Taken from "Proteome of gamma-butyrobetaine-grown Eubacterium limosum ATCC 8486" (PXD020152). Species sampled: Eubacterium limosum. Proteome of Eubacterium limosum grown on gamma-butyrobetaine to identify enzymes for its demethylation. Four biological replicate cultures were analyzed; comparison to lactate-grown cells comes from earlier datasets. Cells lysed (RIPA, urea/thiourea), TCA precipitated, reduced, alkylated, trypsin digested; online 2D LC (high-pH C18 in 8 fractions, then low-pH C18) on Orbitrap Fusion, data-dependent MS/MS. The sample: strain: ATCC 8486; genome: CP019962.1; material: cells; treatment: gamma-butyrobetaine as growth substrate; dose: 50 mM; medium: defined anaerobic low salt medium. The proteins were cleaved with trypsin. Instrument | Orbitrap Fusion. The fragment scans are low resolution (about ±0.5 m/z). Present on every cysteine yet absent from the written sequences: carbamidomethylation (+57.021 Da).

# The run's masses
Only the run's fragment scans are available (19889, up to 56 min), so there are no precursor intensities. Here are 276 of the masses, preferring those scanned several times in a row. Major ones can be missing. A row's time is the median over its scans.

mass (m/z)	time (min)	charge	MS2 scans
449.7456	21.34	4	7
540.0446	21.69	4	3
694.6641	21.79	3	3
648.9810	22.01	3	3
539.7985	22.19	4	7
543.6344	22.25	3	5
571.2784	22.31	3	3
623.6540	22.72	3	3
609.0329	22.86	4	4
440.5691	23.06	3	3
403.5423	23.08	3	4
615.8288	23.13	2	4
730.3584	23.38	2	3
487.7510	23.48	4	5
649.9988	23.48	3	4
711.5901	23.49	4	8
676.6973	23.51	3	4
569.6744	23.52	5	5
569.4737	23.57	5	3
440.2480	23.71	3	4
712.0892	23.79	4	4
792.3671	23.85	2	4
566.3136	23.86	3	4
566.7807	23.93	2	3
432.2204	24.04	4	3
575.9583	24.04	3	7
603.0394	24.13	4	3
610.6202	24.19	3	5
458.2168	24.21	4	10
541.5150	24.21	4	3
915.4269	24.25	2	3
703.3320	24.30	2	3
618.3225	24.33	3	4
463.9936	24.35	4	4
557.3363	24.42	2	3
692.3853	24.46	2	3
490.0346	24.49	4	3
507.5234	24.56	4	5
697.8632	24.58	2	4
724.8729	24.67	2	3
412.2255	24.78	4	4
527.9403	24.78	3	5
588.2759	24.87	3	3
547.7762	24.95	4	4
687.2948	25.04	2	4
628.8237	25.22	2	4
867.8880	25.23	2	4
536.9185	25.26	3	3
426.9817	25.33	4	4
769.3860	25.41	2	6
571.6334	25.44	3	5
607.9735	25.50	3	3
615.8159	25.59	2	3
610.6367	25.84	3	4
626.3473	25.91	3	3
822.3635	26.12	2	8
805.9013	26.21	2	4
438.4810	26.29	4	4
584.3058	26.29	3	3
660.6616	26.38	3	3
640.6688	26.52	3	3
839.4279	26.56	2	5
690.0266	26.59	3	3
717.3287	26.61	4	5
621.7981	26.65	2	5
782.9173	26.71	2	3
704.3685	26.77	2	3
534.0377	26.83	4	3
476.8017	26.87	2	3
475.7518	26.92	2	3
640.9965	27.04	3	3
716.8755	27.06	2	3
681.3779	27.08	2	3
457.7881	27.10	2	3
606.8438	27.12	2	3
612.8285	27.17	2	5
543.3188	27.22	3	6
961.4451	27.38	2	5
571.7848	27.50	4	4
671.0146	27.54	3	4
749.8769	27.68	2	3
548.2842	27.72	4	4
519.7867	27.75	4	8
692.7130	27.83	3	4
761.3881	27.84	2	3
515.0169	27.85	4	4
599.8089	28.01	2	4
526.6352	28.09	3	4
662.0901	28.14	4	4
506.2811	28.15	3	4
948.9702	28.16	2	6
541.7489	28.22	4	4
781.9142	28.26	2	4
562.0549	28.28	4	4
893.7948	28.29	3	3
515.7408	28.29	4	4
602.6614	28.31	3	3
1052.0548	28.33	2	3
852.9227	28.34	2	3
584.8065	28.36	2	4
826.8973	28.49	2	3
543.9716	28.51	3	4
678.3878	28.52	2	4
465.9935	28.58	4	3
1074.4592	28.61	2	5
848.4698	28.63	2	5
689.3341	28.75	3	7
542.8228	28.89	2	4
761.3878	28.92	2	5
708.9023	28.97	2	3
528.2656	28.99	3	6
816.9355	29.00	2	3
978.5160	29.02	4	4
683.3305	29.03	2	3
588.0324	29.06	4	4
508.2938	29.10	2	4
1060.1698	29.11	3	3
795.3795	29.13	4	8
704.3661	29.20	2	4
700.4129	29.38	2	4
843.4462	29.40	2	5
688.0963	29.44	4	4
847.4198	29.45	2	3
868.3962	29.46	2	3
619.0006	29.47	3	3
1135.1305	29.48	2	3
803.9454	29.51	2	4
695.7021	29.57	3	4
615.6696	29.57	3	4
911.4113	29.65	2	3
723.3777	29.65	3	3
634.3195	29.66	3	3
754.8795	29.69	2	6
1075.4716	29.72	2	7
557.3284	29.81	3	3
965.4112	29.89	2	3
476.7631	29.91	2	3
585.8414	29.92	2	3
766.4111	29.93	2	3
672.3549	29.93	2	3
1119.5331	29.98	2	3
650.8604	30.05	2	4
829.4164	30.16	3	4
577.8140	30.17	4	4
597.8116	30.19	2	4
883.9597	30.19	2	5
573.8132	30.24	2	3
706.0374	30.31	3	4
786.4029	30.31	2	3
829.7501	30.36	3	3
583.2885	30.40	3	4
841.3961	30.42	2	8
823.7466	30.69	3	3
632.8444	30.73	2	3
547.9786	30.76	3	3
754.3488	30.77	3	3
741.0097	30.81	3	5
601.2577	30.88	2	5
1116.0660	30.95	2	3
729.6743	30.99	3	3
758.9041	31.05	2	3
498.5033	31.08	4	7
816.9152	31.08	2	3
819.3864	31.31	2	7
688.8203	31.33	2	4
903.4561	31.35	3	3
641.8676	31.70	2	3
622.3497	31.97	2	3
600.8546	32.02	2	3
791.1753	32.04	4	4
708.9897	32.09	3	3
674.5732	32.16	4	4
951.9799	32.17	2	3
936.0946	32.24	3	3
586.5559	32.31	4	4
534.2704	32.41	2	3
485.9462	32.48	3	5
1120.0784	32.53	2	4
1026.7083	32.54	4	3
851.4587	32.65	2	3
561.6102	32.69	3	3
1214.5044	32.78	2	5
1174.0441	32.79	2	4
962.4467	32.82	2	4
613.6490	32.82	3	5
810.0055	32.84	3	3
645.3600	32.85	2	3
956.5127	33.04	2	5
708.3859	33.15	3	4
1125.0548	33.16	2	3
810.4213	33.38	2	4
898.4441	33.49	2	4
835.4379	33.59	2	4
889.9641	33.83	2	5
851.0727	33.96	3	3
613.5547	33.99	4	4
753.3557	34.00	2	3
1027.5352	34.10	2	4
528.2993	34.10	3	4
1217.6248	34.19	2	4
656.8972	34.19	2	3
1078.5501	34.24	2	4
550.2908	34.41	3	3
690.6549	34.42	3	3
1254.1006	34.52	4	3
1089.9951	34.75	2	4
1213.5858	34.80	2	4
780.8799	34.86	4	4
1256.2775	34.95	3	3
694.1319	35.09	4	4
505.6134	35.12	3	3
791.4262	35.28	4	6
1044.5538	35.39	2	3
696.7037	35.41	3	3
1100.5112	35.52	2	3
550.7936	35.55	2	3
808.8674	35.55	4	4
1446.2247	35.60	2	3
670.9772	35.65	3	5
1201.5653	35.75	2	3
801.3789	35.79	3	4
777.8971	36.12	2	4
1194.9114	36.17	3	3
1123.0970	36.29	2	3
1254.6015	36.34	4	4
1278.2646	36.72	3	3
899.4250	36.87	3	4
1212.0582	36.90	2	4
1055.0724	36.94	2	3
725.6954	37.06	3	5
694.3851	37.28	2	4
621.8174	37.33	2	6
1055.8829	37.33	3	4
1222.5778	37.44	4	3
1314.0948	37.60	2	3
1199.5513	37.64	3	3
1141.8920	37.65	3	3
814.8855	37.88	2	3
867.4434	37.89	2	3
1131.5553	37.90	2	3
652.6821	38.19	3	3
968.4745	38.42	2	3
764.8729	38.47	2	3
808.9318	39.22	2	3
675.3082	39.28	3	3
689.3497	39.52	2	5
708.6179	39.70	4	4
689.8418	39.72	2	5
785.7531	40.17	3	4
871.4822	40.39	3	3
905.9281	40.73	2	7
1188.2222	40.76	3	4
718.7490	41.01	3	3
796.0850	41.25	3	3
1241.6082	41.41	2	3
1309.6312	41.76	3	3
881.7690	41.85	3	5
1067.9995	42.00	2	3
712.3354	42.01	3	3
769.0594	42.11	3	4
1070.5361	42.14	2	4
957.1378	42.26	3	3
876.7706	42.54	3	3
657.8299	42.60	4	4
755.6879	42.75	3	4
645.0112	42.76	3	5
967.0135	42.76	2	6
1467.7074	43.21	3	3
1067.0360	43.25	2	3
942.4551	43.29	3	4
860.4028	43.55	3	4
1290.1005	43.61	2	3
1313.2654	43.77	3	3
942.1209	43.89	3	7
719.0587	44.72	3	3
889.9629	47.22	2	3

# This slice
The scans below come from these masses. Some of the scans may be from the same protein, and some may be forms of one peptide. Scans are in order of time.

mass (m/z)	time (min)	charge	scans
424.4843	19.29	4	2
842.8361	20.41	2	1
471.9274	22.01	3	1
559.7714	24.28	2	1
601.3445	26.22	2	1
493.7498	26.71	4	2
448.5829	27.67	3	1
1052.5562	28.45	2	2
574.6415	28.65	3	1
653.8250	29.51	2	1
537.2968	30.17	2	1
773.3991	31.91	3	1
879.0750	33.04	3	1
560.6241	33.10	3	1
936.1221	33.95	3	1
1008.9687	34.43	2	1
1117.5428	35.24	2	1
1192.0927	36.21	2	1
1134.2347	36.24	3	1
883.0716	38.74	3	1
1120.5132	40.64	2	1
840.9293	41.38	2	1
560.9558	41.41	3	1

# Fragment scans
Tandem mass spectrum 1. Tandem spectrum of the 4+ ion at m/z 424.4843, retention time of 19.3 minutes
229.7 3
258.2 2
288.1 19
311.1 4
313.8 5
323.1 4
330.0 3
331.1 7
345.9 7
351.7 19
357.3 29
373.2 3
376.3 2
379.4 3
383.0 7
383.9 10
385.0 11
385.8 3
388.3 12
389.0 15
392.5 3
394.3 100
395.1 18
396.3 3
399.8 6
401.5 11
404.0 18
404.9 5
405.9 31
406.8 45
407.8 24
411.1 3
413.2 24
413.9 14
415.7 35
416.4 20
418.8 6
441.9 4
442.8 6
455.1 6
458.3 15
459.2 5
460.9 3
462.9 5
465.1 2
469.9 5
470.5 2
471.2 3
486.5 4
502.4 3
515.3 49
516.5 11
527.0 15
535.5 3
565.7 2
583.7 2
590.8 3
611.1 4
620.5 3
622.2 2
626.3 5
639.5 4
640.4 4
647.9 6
Best match: HKKPSQAM[Oxidation]QQGGIIR, probability 99%
Interpreted peaks: y2 288.1 | y3 401.5 | y4 458.3 | y5 515.3 | b3 394.3 | b9^2+ 527.0 | b9^3+ 351.7 | y4 13C 459.2 | y5 13C 516.5

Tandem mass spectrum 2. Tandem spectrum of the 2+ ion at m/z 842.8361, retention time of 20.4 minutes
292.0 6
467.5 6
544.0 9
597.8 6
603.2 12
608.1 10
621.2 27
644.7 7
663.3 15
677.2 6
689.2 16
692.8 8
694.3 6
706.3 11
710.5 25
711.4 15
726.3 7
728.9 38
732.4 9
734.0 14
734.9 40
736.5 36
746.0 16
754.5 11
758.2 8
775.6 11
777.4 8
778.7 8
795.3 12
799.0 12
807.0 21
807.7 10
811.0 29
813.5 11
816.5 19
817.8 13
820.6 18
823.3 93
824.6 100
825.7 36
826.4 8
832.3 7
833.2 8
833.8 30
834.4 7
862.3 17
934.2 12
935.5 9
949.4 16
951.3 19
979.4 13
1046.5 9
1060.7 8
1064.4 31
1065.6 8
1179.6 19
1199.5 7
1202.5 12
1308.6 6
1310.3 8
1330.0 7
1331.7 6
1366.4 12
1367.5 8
Best match: TDCEDLQSDSSQGDK, probability 99%
Interpreted peaks: y7 736.5 | y8 823.3 | y9 951.3 | y11 1179.6 | y12 1308.6 | y13^2+ 734.9 | b6 734.0 | b7 862.3 | b8 949.4 | b12 1366.4 | b5-H2O 603.2 | a6 706.3 | b5 or y6 621.2 | y10-H2O or b9-H2O 1046.5 | y10 or b9 1064.4 | p-H2O^2+ 833.8 | b12 13C 1367.5

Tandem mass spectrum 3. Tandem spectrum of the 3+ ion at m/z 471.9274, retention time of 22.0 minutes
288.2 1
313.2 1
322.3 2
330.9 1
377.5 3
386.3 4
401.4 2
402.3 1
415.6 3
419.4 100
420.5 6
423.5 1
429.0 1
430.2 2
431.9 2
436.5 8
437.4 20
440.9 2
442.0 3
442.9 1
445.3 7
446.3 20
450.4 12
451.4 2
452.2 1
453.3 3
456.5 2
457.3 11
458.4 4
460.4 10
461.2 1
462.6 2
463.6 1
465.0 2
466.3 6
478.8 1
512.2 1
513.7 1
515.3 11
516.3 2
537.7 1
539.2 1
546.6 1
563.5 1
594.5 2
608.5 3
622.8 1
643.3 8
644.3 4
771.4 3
Best match: KPSQAMQQGGIIR, probability 99%
Interpreted peaks: y5 515.3 | b8^2+ 450.4 | y5 13C 516.3

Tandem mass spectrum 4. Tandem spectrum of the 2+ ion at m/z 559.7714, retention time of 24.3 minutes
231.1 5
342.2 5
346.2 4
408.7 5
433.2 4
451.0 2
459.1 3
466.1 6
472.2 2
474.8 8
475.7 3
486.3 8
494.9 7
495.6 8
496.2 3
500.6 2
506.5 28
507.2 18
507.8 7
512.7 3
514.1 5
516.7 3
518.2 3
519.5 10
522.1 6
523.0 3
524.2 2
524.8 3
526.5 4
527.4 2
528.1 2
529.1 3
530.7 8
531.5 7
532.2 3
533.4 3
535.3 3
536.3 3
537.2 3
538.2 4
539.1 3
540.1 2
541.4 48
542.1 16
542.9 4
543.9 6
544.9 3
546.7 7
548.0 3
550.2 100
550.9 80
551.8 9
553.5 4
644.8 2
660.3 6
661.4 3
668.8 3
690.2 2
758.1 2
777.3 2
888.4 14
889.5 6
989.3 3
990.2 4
Best match: TEDINLEER, probability 99%
Interpreted peaks: y3 433.2 | y5 660.3 | y7 888.4 | b2 231.1 | b3 346.2 | b4 459.1 | p-H2O^2+ 550.9 | y5 13C 661.4 | y7 13C 889.5

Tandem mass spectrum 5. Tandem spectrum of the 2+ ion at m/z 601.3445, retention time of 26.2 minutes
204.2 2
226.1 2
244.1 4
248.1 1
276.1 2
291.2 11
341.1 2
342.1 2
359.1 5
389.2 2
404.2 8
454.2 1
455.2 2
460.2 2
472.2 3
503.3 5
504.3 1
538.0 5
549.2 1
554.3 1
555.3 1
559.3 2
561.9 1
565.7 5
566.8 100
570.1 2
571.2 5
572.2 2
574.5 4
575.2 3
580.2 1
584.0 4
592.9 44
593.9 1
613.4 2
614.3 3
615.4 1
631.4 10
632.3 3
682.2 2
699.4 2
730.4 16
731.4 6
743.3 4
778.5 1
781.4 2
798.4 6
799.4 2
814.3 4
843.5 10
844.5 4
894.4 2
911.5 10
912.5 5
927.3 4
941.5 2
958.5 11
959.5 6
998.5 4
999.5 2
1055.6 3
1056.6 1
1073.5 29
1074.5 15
Best match: KDDIVQVISGK, probability 99%
Interpreted peaks: y3 291.2 | y4 404.2 | y5 503.3 | y6 631.4 | y7 730.4 | y8 843.5 | y9 958.5 | y10 1073.5 | b2 244.1 | b3 359.1 | b4 472.2 | b5 571.2 | b6 699.4 | b7 798.4 | b8 911.5 | b9 998.5 | y6-NH3 614.3 | b2-H2O 226.1 | b3-H2O 341.1 | y5 13C 504.3 | b5 13C 572.2 | y6-NH3 13C 615.4 | y6 13C 632.3 | y7 13C 731.4 | b7 13C 799.4 | y8 13C 844.5 | b8 13C 912.5 | y9 13C 959.5 | b9 13C 999.5 | y10 13C 1074.5

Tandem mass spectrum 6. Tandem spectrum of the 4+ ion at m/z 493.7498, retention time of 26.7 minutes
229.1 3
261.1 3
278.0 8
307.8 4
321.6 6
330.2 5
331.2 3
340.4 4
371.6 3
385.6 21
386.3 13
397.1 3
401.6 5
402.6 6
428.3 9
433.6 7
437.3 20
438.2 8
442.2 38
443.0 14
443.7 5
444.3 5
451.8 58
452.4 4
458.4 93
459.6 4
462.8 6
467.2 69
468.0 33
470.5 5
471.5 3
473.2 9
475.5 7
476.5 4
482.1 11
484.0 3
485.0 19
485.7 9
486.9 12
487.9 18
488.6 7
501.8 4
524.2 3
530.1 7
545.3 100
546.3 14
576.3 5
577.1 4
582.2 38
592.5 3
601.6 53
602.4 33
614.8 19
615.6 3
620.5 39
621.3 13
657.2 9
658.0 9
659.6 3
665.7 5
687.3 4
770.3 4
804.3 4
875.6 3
Best match: LDRPCQLSETHLEAFR, probability 98%
Interpreted peaks: y7^2+ 437.3 | y8^2+ 501.8 | y9^2+ 545.3 | y10^2+ 601.6 | y14^3+ 582.2 | y15^3+ 620.5 | b2 229.1 | b4 482.1 | b6 770.3 | b6^2+ 385.6 | b7^2+ 442.2 | b8^2+ 485.7

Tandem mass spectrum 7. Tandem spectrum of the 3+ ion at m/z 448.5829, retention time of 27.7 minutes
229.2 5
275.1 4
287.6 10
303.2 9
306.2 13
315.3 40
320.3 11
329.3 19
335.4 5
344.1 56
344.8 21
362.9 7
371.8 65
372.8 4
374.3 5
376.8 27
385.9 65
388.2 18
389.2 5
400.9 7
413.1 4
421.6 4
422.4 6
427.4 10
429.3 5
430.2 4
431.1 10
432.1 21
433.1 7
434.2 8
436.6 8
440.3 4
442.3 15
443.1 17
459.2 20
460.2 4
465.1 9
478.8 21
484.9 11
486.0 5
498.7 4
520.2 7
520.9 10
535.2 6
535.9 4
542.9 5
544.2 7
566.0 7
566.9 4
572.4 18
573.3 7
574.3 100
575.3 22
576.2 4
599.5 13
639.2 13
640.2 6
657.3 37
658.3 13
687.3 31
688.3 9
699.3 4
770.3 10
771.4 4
Best match: AYHATILDAIQK, probability 99%
Interpreted peaks: y2 275.1 | y3 388.2 | y4 459.2 | y5 574.3 | y5^2+ 287.6 | y6 687.3 | y7^2+ 400.9 | b4 443.1 | b5 544.2 | b6 657.3 | b6^2+ 329.3 | b7 770.3 | b7^2+ 385.9 | b9^2+ 478.8 | b10^2+ 535.2 | b11^2+ 599.5 | b6-H2O 639.2 | b6-H2O^2+ 320.3 | b7-H2O^2+ 376.8 | a3 or y6^2+ 344.1 | y3 13C 389.2 | y4 13C 460.2 | y5 13C 575.3 | b6-H2O 13C 640.2 | b6 13C 658.3 | y6 13C 688.3 | b7 13C 771.4

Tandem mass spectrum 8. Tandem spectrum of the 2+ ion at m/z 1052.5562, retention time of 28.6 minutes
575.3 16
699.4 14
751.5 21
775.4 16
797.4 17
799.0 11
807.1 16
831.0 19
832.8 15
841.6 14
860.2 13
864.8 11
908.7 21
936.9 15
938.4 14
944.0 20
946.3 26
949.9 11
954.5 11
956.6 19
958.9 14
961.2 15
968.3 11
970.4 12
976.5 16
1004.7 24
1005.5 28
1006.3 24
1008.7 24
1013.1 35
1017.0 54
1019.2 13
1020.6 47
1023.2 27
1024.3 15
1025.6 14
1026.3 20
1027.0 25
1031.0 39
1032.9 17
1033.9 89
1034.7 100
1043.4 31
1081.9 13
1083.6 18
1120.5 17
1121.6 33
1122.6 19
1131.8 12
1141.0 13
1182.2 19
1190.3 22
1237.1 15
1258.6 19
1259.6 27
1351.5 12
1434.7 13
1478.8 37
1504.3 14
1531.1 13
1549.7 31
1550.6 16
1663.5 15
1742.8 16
Best match: no reliable match

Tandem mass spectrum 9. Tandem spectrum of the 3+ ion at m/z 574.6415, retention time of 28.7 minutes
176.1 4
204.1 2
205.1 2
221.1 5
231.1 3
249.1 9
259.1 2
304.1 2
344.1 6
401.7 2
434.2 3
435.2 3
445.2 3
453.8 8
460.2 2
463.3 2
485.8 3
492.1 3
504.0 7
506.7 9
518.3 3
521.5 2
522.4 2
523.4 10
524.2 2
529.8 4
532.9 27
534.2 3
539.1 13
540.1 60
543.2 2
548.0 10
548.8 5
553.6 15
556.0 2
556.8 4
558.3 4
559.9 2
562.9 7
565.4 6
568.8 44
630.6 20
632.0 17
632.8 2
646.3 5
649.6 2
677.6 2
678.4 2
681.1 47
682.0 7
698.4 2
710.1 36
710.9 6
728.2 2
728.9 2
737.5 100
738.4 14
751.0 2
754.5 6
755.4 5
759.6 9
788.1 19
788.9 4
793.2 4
Best match: FTLTITGVSRPDTEGK, probability 99%
Interpreted peaks: y2 204.1 | y4 434.2 | y6 646.3 | y10^2+ 523.4 | y12^2+ 630.6 | y13^2+ 681.1 | y14^2+ 737.5 | y15^2+ 788.1 | b2 249.1 | b4 463.3 | b10^2+ 539.1 | b2-H2O 231.1 | a2 221.1 | p-H2O^3+ 568.8

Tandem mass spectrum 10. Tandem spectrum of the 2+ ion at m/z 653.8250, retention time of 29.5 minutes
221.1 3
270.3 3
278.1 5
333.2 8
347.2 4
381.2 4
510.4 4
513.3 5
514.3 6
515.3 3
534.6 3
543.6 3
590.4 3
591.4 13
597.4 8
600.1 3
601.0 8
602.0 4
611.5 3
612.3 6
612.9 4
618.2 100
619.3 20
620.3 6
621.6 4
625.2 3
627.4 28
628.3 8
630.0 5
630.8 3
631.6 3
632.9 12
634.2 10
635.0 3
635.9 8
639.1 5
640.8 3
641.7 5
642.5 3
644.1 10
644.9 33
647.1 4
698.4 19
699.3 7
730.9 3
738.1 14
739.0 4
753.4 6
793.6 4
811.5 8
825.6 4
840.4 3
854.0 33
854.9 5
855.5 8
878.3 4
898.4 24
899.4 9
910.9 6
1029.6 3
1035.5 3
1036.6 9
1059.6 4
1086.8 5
Best match: YGGMSLTSYVTK, probability 99%
Interpreted peaks: y3 347.2 | y4 510.4 | y5 597.4 | y6 698.4 | y7 811.5 | y8 898.4 | y9 1029.6 | b2 221.1 | b3 278.1 | b10 1059.6 | y7-H2O 793.6 | b6-H2O 591.4 | a4 381.2 | p-H2O^2+ 644.9 | y6 13C 699.3 | y8 13C 899.4

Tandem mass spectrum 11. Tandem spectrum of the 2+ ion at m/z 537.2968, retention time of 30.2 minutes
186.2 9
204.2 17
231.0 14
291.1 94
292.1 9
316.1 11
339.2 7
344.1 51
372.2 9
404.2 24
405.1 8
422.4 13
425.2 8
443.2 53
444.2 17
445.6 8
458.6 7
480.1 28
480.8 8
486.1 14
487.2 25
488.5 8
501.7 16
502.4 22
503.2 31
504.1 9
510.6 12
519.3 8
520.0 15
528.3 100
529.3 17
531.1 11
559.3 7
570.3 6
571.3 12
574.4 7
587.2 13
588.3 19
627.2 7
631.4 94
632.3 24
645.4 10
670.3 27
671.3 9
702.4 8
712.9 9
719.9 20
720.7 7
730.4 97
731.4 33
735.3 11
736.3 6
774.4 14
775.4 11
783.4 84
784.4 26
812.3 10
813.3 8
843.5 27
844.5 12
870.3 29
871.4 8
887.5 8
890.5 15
Against scan 5, the neutral mass is about 128.10 Da lighter. Recurring here: that scan's y3, y4, y5, y6, y7 and y8. Shifted by that mass: that scan's b3 to 231.0 (b2 here), b4 to 344.1 (b3 here), b5 to 443.2 (b4 here), b6 to 571.3 (b5 here), b7 to 670.3 (b6 here).
Best match: DDIVQVISGK, probability 99%
Interpreted peaks: y2 204.2 | y3 291.1 | y4 404.2 | y5 503.2 | y6 631.4 | y7 730.4 | y8 843.5 | y8^2+ 422.4 | b2 231.0 | b3 344.1 | b4 443.2 | b5 571.3 | b6 670.3 | b7 783.4 | b8 870.3 | y2-H2O 186.2 | b4-H2O 425.2 | a3 316.1 | p-H2O^2+ 528.3 | y4 13C 405.1 | b4 13C 444.2 | y5 13C 504.1 | y6 13C 632.3 | b6 13C 671.3 | y7 13C 731.4 | b7 13C 784.4 | y8 13C 844.5 | b8 13C 871.4

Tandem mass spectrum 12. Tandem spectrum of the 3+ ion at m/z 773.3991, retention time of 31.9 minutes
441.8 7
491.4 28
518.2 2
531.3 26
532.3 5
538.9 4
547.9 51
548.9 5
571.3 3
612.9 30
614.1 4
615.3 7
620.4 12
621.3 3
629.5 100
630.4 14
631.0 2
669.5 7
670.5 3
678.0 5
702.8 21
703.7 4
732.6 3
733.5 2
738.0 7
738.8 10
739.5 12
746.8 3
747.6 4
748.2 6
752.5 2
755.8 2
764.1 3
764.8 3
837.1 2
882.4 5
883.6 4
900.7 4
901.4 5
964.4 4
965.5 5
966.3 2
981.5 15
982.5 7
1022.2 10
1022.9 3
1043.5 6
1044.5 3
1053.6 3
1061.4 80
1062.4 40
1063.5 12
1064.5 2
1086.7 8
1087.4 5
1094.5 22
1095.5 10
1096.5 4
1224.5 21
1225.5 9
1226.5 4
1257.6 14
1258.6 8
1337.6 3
Best match: RVDSLPDVVLYPSETEEIEK, probability 99%
Interpreted peaks: y4 518.2 | y6 748.2 | y9 1061.4 | y9^2+ 531.3 | y10 1224.5 | y10^2+ 612.9 | y11 1337.6 | b5 571.3 | b8 882.4 | b9 981.5 | b9^2+ 491.4 | b10 1094.5 | b10^2+ 547.9 | b11 1257.6 | b11^2+ 629.5 | b12^2+ 678.0 | b18^2+ 1022.2 | b19^2+ 1086.7 | b11-H2O^2+ 620.4 | b9 13C 982.5 | y9 13C 1062.4 | b10 13C 1095.5 | y10 13C 1225.5 | b11 13C 1258.6

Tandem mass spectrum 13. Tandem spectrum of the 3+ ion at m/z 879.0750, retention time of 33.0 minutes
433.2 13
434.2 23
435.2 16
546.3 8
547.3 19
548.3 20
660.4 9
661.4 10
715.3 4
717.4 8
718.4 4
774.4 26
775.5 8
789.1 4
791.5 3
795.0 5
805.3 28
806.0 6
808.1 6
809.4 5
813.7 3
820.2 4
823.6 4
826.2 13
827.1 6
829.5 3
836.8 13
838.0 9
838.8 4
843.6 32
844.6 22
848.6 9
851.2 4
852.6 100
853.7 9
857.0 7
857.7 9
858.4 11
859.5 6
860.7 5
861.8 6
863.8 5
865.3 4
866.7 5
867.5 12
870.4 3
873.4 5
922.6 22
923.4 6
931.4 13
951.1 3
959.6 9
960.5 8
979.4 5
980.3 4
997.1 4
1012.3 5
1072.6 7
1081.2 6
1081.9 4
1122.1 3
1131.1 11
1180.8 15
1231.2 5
Best match: AYTCGHFPQSFEYSSVGGWVVTR, probability 99%
Interpreted peaks: y5 660.4 | y6 717.4 | y7 774.4 | b16^2+ 931.4 | b20^2+ 1131.1 | b21^2+ 1180.8 | b22^2+ 1231.2 | y12-H2O^2+ 661.4 | b16-H2O^2+ 922.6 | y6 13C 718.4 | y7 13C 775.5

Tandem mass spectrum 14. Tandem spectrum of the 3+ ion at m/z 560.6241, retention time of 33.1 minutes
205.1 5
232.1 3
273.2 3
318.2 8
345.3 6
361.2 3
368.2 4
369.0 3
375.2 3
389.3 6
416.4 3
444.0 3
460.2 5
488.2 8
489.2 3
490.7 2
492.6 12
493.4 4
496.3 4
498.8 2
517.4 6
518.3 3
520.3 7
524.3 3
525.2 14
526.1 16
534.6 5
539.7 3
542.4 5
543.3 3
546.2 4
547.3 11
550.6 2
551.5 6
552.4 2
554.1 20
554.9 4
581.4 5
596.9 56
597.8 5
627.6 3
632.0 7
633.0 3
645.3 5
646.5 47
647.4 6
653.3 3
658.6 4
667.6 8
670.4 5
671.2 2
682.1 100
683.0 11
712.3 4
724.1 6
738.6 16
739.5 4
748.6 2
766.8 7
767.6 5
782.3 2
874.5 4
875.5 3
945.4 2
Best match: FGIAVVNEDYHLFR, probability 99%
Interpreted peaks: y8^2+ 547.3 | y9^2+ 596.9 | y10^2+ 646.5 | y11^2+ 682.1 | y12^2+ 738.6 | y12^3+ 492.6 | b2 205.1 | b3 318.2 | b4 389.3 | b5 488.2 | b9 945.4 | b5 13C 489.2

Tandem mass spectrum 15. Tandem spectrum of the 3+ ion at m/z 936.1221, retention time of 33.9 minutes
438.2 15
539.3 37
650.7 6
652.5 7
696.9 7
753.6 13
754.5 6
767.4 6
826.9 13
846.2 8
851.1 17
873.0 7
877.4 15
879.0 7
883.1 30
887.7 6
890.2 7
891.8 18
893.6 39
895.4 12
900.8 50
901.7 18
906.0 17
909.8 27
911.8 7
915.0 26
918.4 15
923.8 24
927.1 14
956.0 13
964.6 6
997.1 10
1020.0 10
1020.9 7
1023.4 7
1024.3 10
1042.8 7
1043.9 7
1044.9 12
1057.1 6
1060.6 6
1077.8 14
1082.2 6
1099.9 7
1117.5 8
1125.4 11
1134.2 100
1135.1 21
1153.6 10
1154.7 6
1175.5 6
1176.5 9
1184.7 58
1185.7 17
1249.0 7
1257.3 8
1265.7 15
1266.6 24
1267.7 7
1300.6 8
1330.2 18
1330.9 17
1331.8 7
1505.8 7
Best match: LVERPMQPYYDIFEEQDITYQK picked at isotope +1, probability 99%
Interpreted peaks: y3 438.2 | y4 539.3 | y5 652.5 | y6 767.4 | y7 895.4 | y8 1024.3 | y9 1153.6 | y10 1300.6 | y10^2+ 650.7 | b11^2+ 696.9 | b12 1505.8 | b12^2+ 753.6 | b13^2+ 826.9 | b14^2+ 891.8 | b15^2+ 956.0 | b16^2+ 1020.0 | b17^2+ 1077.8 | b18^2+ 1134.2 | b19^2+ 1184.7 | b21^2+ 1330.2 | y7-H2O 877.4 | b19-H2O^2+ 1175.5 | b20-H2O^2+ 1257.3

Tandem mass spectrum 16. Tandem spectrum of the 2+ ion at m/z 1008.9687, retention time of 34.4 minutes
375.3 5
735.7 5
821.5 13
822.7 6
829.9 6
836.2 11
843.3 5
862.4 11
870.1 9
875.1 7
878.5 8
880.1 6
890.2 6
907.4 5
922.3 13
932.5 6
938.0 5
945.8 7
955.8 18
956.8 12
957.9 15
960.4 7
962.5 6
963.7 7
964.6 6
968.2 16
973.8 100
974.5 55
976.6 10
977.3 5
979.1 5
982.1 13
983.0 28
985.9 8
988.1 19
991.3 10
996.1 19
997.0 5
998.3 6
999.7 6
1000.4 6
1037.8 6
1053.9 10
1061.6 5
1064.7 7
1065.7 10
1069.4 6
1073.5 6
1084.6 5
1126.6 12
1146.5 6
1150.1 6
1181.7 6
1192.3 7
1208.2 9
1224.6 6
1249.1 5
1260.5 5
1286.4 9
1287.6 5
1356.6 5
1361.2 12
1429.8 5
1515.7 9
Best match: NFIQEVCGFTGCQITSR, probability 90%
Interpreted peaks: y7 821.5 | y8 922.3 | y9 1069.4 | y10 1126.6 | y11 1286.4 | y15^2+ 878.5 | b3 375.3 | y11 13C 1287.6

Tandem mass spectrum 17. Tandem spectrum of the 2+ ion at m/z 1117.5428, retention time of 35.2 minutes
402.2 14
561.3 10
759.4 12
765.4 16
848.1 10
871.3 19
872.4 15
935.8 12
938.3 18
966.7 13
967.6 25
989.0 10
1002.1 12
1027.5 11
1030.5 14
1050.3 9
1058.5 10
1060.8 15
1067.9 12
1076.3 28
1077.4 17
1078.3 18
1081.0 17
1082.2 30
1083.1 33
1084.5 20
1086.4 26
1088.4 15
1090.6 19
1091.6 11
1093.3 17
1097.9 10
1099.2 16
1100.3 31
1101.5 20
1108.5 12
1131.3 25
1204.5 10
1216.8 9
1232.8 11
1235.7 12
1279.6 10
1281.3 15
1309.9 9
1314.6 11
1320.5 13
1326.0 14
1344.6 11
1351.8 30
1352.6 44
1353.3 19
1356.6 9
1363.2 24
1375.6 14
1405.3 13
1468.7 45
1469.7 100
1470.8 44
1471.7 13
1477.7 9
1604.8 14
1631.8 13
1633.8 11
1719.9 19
Best match: unassigned

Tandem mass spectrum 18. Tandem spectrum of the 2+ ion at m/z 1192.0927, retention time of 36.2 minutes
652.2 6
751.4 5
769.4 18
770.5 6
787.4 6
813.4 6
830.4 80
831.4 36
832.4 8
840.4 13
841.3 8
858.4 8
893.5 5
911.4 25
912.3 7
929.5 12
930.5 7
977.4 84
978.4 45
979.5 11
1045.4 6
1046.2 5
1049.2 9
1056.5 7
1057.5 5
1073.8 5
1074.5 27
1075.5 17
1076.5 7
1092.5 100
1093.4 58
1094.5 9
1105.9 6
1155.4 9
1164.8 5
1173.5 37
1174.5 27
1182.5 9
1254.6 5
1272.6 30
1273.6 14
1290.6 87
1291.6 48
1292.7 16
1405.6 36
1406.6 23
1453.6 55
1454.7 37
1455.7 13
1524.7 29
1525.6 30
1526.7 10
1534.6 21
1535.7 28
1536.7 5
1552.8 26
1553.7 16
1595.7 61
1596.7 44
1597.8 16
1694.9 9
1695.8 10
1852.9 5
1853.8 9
Best match: unidentified

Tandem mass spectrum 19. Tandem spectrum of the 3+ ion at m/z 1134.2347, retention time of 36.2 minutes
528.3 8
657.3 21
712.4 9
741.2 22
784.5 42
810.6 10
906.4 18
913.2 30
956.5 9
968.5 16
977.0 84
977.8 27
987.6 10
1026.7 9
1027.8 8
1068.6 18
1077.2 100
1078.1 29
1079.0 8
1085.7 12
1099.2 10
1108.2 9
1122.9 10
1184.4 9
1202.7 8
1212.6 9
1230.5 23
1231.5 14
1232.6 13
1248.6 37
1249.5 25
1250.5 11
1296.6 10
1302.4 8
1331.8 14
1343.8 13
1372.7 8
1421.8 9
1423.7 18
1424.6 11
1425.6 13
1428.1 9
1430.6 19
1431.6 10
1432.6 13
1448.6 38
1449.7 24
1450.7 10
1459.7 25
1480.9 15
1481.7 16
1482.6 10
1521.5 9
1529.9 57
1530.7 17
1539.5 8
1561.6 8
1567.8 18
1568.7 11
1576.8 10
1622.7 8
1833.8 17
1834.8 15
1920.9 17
Best match: VLSFNETDQTITVQSGISGPQLEDALENAPAR, probability 90%
Interpreted peaks: y5 528.3 | y6 657.3 | y9 956.5 | y13 1423.7 | y13^2+ 712.4 | y15 1567.8 | y15^2+ 784.5 | y18^2+ 913.2 | y19^2+ 977.0 | y20^2+ 1026.7 | y21^2+ 1077.2 | y23^2+ 1184.4 | b8 906.4 | b11 1248.6 | b13 1448.6 | b14 1576.8 | b17 1833.8 | b18 1920.9 | b26^2+ 1372.7 | b29^2+ 1529.9 | y25-H2O^2+ 1296.6 | b11-H2O 1230.5 | b13-H2O 1430.6 | b11 13C 1249.5 | y13 13C 1424.6 | b13 13C 1449.7 | y15 13C 1568.7 | b17 13C 1834.8

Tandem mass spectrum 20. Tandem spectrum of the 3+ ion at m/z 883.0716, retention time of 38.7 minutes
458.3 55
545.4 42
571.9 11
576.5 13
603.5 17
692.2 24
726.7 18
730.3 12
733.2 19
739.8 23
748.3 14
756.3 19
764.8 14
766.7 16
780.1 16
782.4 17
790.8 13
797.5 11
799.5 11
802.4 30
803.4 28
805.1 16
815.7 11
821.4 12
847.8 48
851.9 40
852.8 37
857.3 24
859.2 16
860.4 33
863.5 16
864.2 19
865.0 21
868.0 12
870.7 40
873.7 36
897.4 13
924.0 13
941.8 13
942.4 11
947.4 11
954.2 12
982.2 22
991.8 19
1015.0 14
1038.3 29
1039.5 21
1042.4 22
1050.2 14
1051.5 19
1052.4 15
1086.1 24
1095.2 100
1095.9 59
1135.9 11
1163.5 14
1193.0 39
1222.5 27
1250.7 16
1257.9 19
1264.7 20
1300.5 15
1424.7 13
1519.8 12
Best match: YDKTEDDEILCIICGEFSPVDK picked at isotope +1, probability 90%
Interpreted peaks: y4 458.3 | y5 545.4 | y7 821.4 | y9 1038.3 | y10^2+ 576.5 | y11 1264.7 | y12 1424.7 | b10 1222.5 | b12^2+ 748.3 | b13^2+ 805.1 | b17^2+ 1051.5 | b18^2+ 1095.2 | b20^2+ 1193.0 | b21^2+ 1250.7 | y8-H2O 860.4 | b18-H2O^2+ 1086.1 | b11^2+ or y6 692.2 | y9 13C 1039.5

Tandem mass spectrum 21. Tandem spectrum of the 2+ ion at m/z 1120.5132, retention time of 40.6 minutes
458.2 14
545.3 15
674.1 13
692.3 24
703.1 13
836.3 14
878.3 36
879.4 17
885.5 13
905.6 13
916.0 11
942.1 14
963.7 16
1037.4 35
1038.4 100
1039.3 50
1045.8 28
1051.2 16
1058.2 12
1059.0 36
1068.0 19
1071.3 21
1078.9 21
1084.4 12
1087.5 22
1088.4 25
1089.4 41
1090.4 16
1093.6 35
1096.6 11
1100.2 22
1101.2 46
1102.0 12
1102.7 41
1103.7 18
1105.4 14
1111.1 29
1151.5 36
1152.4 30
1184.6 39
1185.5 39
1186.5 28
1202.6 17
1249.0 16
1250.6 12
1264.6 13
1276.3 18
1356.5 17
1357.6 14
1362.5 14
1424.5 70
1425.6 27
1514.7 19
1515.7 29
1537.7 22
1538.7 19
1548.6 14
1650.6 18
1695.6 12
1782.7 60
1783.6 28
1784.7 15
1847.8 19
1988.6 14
Best match: TEDDEILCIICGEFSPVDK, probability 99%
Interpreted peaks: y4 458.2 | y5 545.3 | y6 692.3 | y8 878.3 | y9 1038.4 | y10 1151.5 | y11 1264.6 | y12 1424.5 | y13 1537.7 | b6 703.1 | b9 1089.4 | b10 1202.6 | b11 1362.5 | b13 1548.6 | b14 1695.6 | b15 1782.7 | b9-H2O 1071.3 | y8 13C 879.4 | y9 13C 1039.3 | b9 13C 1090.4 | y10 13C 1152.4 | y12 13C 1425.6 | y13 13C 1538.7 | b15 13C 1783.6

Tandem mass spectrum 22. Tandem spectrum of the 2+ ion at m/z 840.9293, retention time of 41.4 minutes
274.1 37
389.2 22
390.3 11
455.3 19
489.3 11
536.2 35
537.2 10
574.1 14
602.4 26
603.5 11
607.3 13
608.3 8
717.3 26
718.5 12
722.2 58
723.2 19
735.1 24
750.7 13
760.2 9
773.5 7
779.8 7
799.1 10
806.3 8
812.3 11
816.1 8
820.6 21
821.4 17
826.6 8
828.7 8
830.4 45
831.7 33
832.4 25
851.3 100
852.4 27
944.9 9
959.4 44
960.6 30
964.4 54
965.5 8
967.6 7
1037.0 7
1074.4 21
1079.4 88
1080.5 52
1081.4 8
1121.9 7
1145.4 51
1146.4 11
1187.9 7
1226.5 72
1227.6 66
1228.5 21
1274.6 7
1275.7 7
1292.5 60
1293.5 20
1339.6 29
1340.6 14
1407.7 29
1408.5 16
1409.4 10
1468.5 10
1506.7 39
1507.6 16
Best match: VLELFDLEDAFDVR, probability 99%
Interpreted peaks: y2 274.1 | y3 389.2 | y4 536.2 | y5 607.3 | y6 722.2 | y7 851.3 | y8 964.4 | y9 1079.4 | y10 1226.5 | y11 1339.6 | y12^2+ 735.1 | b4 455.3 | b5 602.4 | b6 717.3 | b7 830.4 | b8 959.4 | b9 1074.4 | b10 1145.4 | b11 1292.5 | b12 1407.7 | b13 1506.7 | b11-H2O 1274.6 | y4 13C 537.2 | b5 13C 603.5 | b6 13C 718.5 | y6 13C 723.2 | y7 13C 852.4 | b8 13C 960.6 | y8 13C 965.5 | y9 13C 1080.5 | b10 13C 1146.4 | y10 13C 1227.6 | b11 13C 1293.5 | y11 13C 1340.6 | b12 13C 1408.5 | b13 13C 1507.6

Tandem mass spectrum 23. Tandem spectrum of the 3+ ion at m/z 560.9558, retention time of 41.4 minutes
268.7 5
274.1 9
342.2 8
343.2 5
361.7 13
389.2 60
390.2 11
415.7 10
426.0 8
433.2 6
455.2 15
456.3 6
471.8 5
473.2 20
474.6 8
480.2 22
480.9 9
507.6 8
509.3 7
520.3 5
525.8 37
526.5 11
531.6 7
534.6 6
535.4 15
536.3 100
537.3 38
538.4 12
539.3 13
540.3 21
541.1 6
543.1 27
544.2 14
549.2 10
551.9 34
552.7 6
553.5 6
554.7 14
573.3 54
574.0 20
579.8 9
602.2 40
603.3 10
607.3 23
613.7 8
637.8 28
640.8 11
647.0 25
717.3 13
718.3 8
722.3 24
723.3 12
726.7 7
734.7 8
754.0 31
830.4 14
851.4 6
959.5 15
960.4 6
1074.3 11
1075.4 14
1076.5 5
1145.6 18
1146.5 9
Same neutral mass as scan 22, at another charge and at about the same time. The peaks in common include that scan's b10, y2, y3, y4, y5, y6, y7 and y12^2+.
Best match: VLELFDLEDAFDVR, probability 99%
Interpreted peaks: y2 274.1 | y3 389.2 | y4 536.3 | y4^2+ 268.7 | y5 607.3 | y6 722.3 | y6^2+ 361.7 | y7 851.4 | y7^2+ 426.0 | y9^2+ 540.3 | y10^2+ 613.7 | y12^2+ 734.7 | b3 342.2 | b4 455.2 | b5 602.2 | b6 717.3 | b7 830.4 | b7^2+ 415.7 | b8 959.5 | b8^2+ 480.2 | b10 1145.6 | b10^2+ 573.3 | b11^2+ 647.0 | b13^2+ 754.0 | b11-H2O^2+ 637.8 | y3 13C 390.2 | b4 13C 456.3 | y4 13C 537.3 | b5 13C 603.3 | b6 13C 718.3 | y6 13C 723.3 | b8 13C 960.4 | b10 13C 1146.5

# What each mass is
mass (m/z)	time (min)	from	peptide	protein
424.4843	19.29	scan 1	HKKPSQAM[Oxidation]QQGGIIR	rplX
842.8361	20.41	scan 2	TDCEDLQSDSSQGDK	aroA
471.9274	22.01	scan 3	KPSQAMQQGGIIR	rplX
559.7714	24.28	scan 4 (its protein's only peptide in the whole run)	TEDINLEER	Recombinase XerD (A0AAC9QQY1) (rests on one peptide)
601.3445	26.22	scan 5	KDDIVQVISGK	rplX
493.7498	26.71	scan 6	LDRPCQLSETHLEAFR	FAD-binding oxidoreductase (A0AAC9W3A1)
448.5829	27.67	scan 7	AYHATILDAIQK	FAD-binding oxidoreductase (A0AAC9W3A1)
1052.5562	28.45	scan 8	no label	-
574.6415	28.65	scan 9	FTLTITGVSRPDTEGK	aroA
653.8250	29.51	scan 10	YGGMSLTSYVTK	FAD-binding oxidoreductase (A0AAC9W3A1)
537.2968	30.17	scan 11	DDIVQVISGK	rplX
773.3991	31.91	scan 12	RVDSLPDVVLYPSETEEIEK	FAD-binding oxidoreductase (A0AAC9W3A1)
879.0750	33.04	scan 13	AYTCGHFPQSFEYSSVGGWVVTR	FAD-binding oxidoreductase (A0AAC9W3A1)
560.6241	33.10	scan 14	FGIAVVNEDYHLFR	aroA
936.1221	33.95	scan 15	LVERPMQPYYDIFEEQDITYQK picked at isotope +1	aroA
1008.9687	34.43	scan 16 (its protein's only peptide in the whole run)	NFIQEVCGFTGCQITSR	Methylthioribose kinase MtnK1 (A0AAC9QRX2) (rests on one peptide)
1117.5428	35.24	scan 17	no label	-
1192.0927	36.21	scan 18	no label	-
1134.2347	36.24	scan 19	VLSFNETDQTITVQSGISGPQLEDALENAPAR	FAD-binding oxidoreductase (A0AAC9W3A1)
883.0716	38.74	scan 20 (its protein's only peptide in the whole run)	YDKTEDDEILCIICGEFSPVDK picked at isotope +1	Zinc ribbon domain-containing protein (A0AAC9QRV3) (rests on one peptide)
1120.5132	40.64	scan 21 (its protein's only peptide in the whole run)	TEDDEILCIICGEFSPVDK	Zinc ribbon domain-containing protein (A0AAC9QRV3) (rests on one peptide)
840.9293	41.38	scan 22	VLELFDLEDAFDVR	Uncharacterized protein (A0AAC9W540)
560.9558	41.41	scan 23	VLELFDLEDAFDVR	Uncharacterized protein (A0AAC9W540)

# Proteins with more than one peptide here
- Scans 1, 3, 5 and 11: 4 peptides of Large ribosomal subunit protein uL24 (rplX, A0A0U3FSJ0). These scans cover residues 9-19 and 48-62 of its 108 residues.
- Scans 2, 9, 14 and 15: 4 peptides of 3-phosphoshikimate 1-carboxyvinyltransferase (aroA, A0AAC9QQZ5). These scans cover residues 73-88, 121-142, 211-224 and 258-272 of its 433 residues.
- Scans 6, 7, 10, 12, 13 and 19: 6 peptides of FAD-binding oxidoreductase (B2M23_09225, A0AAC9W3A1). These scans cover residues 71-86, 120-139, 182-213, 219-241, 407-418 and 502-513 of its 580 residues.
- Scans 20 and 21: 2 peptides of Zinc ribbon domain-containing protein (B2M23_02245, A0AAC9QRV3). These scans cover residues 104-125 of its 137 residues.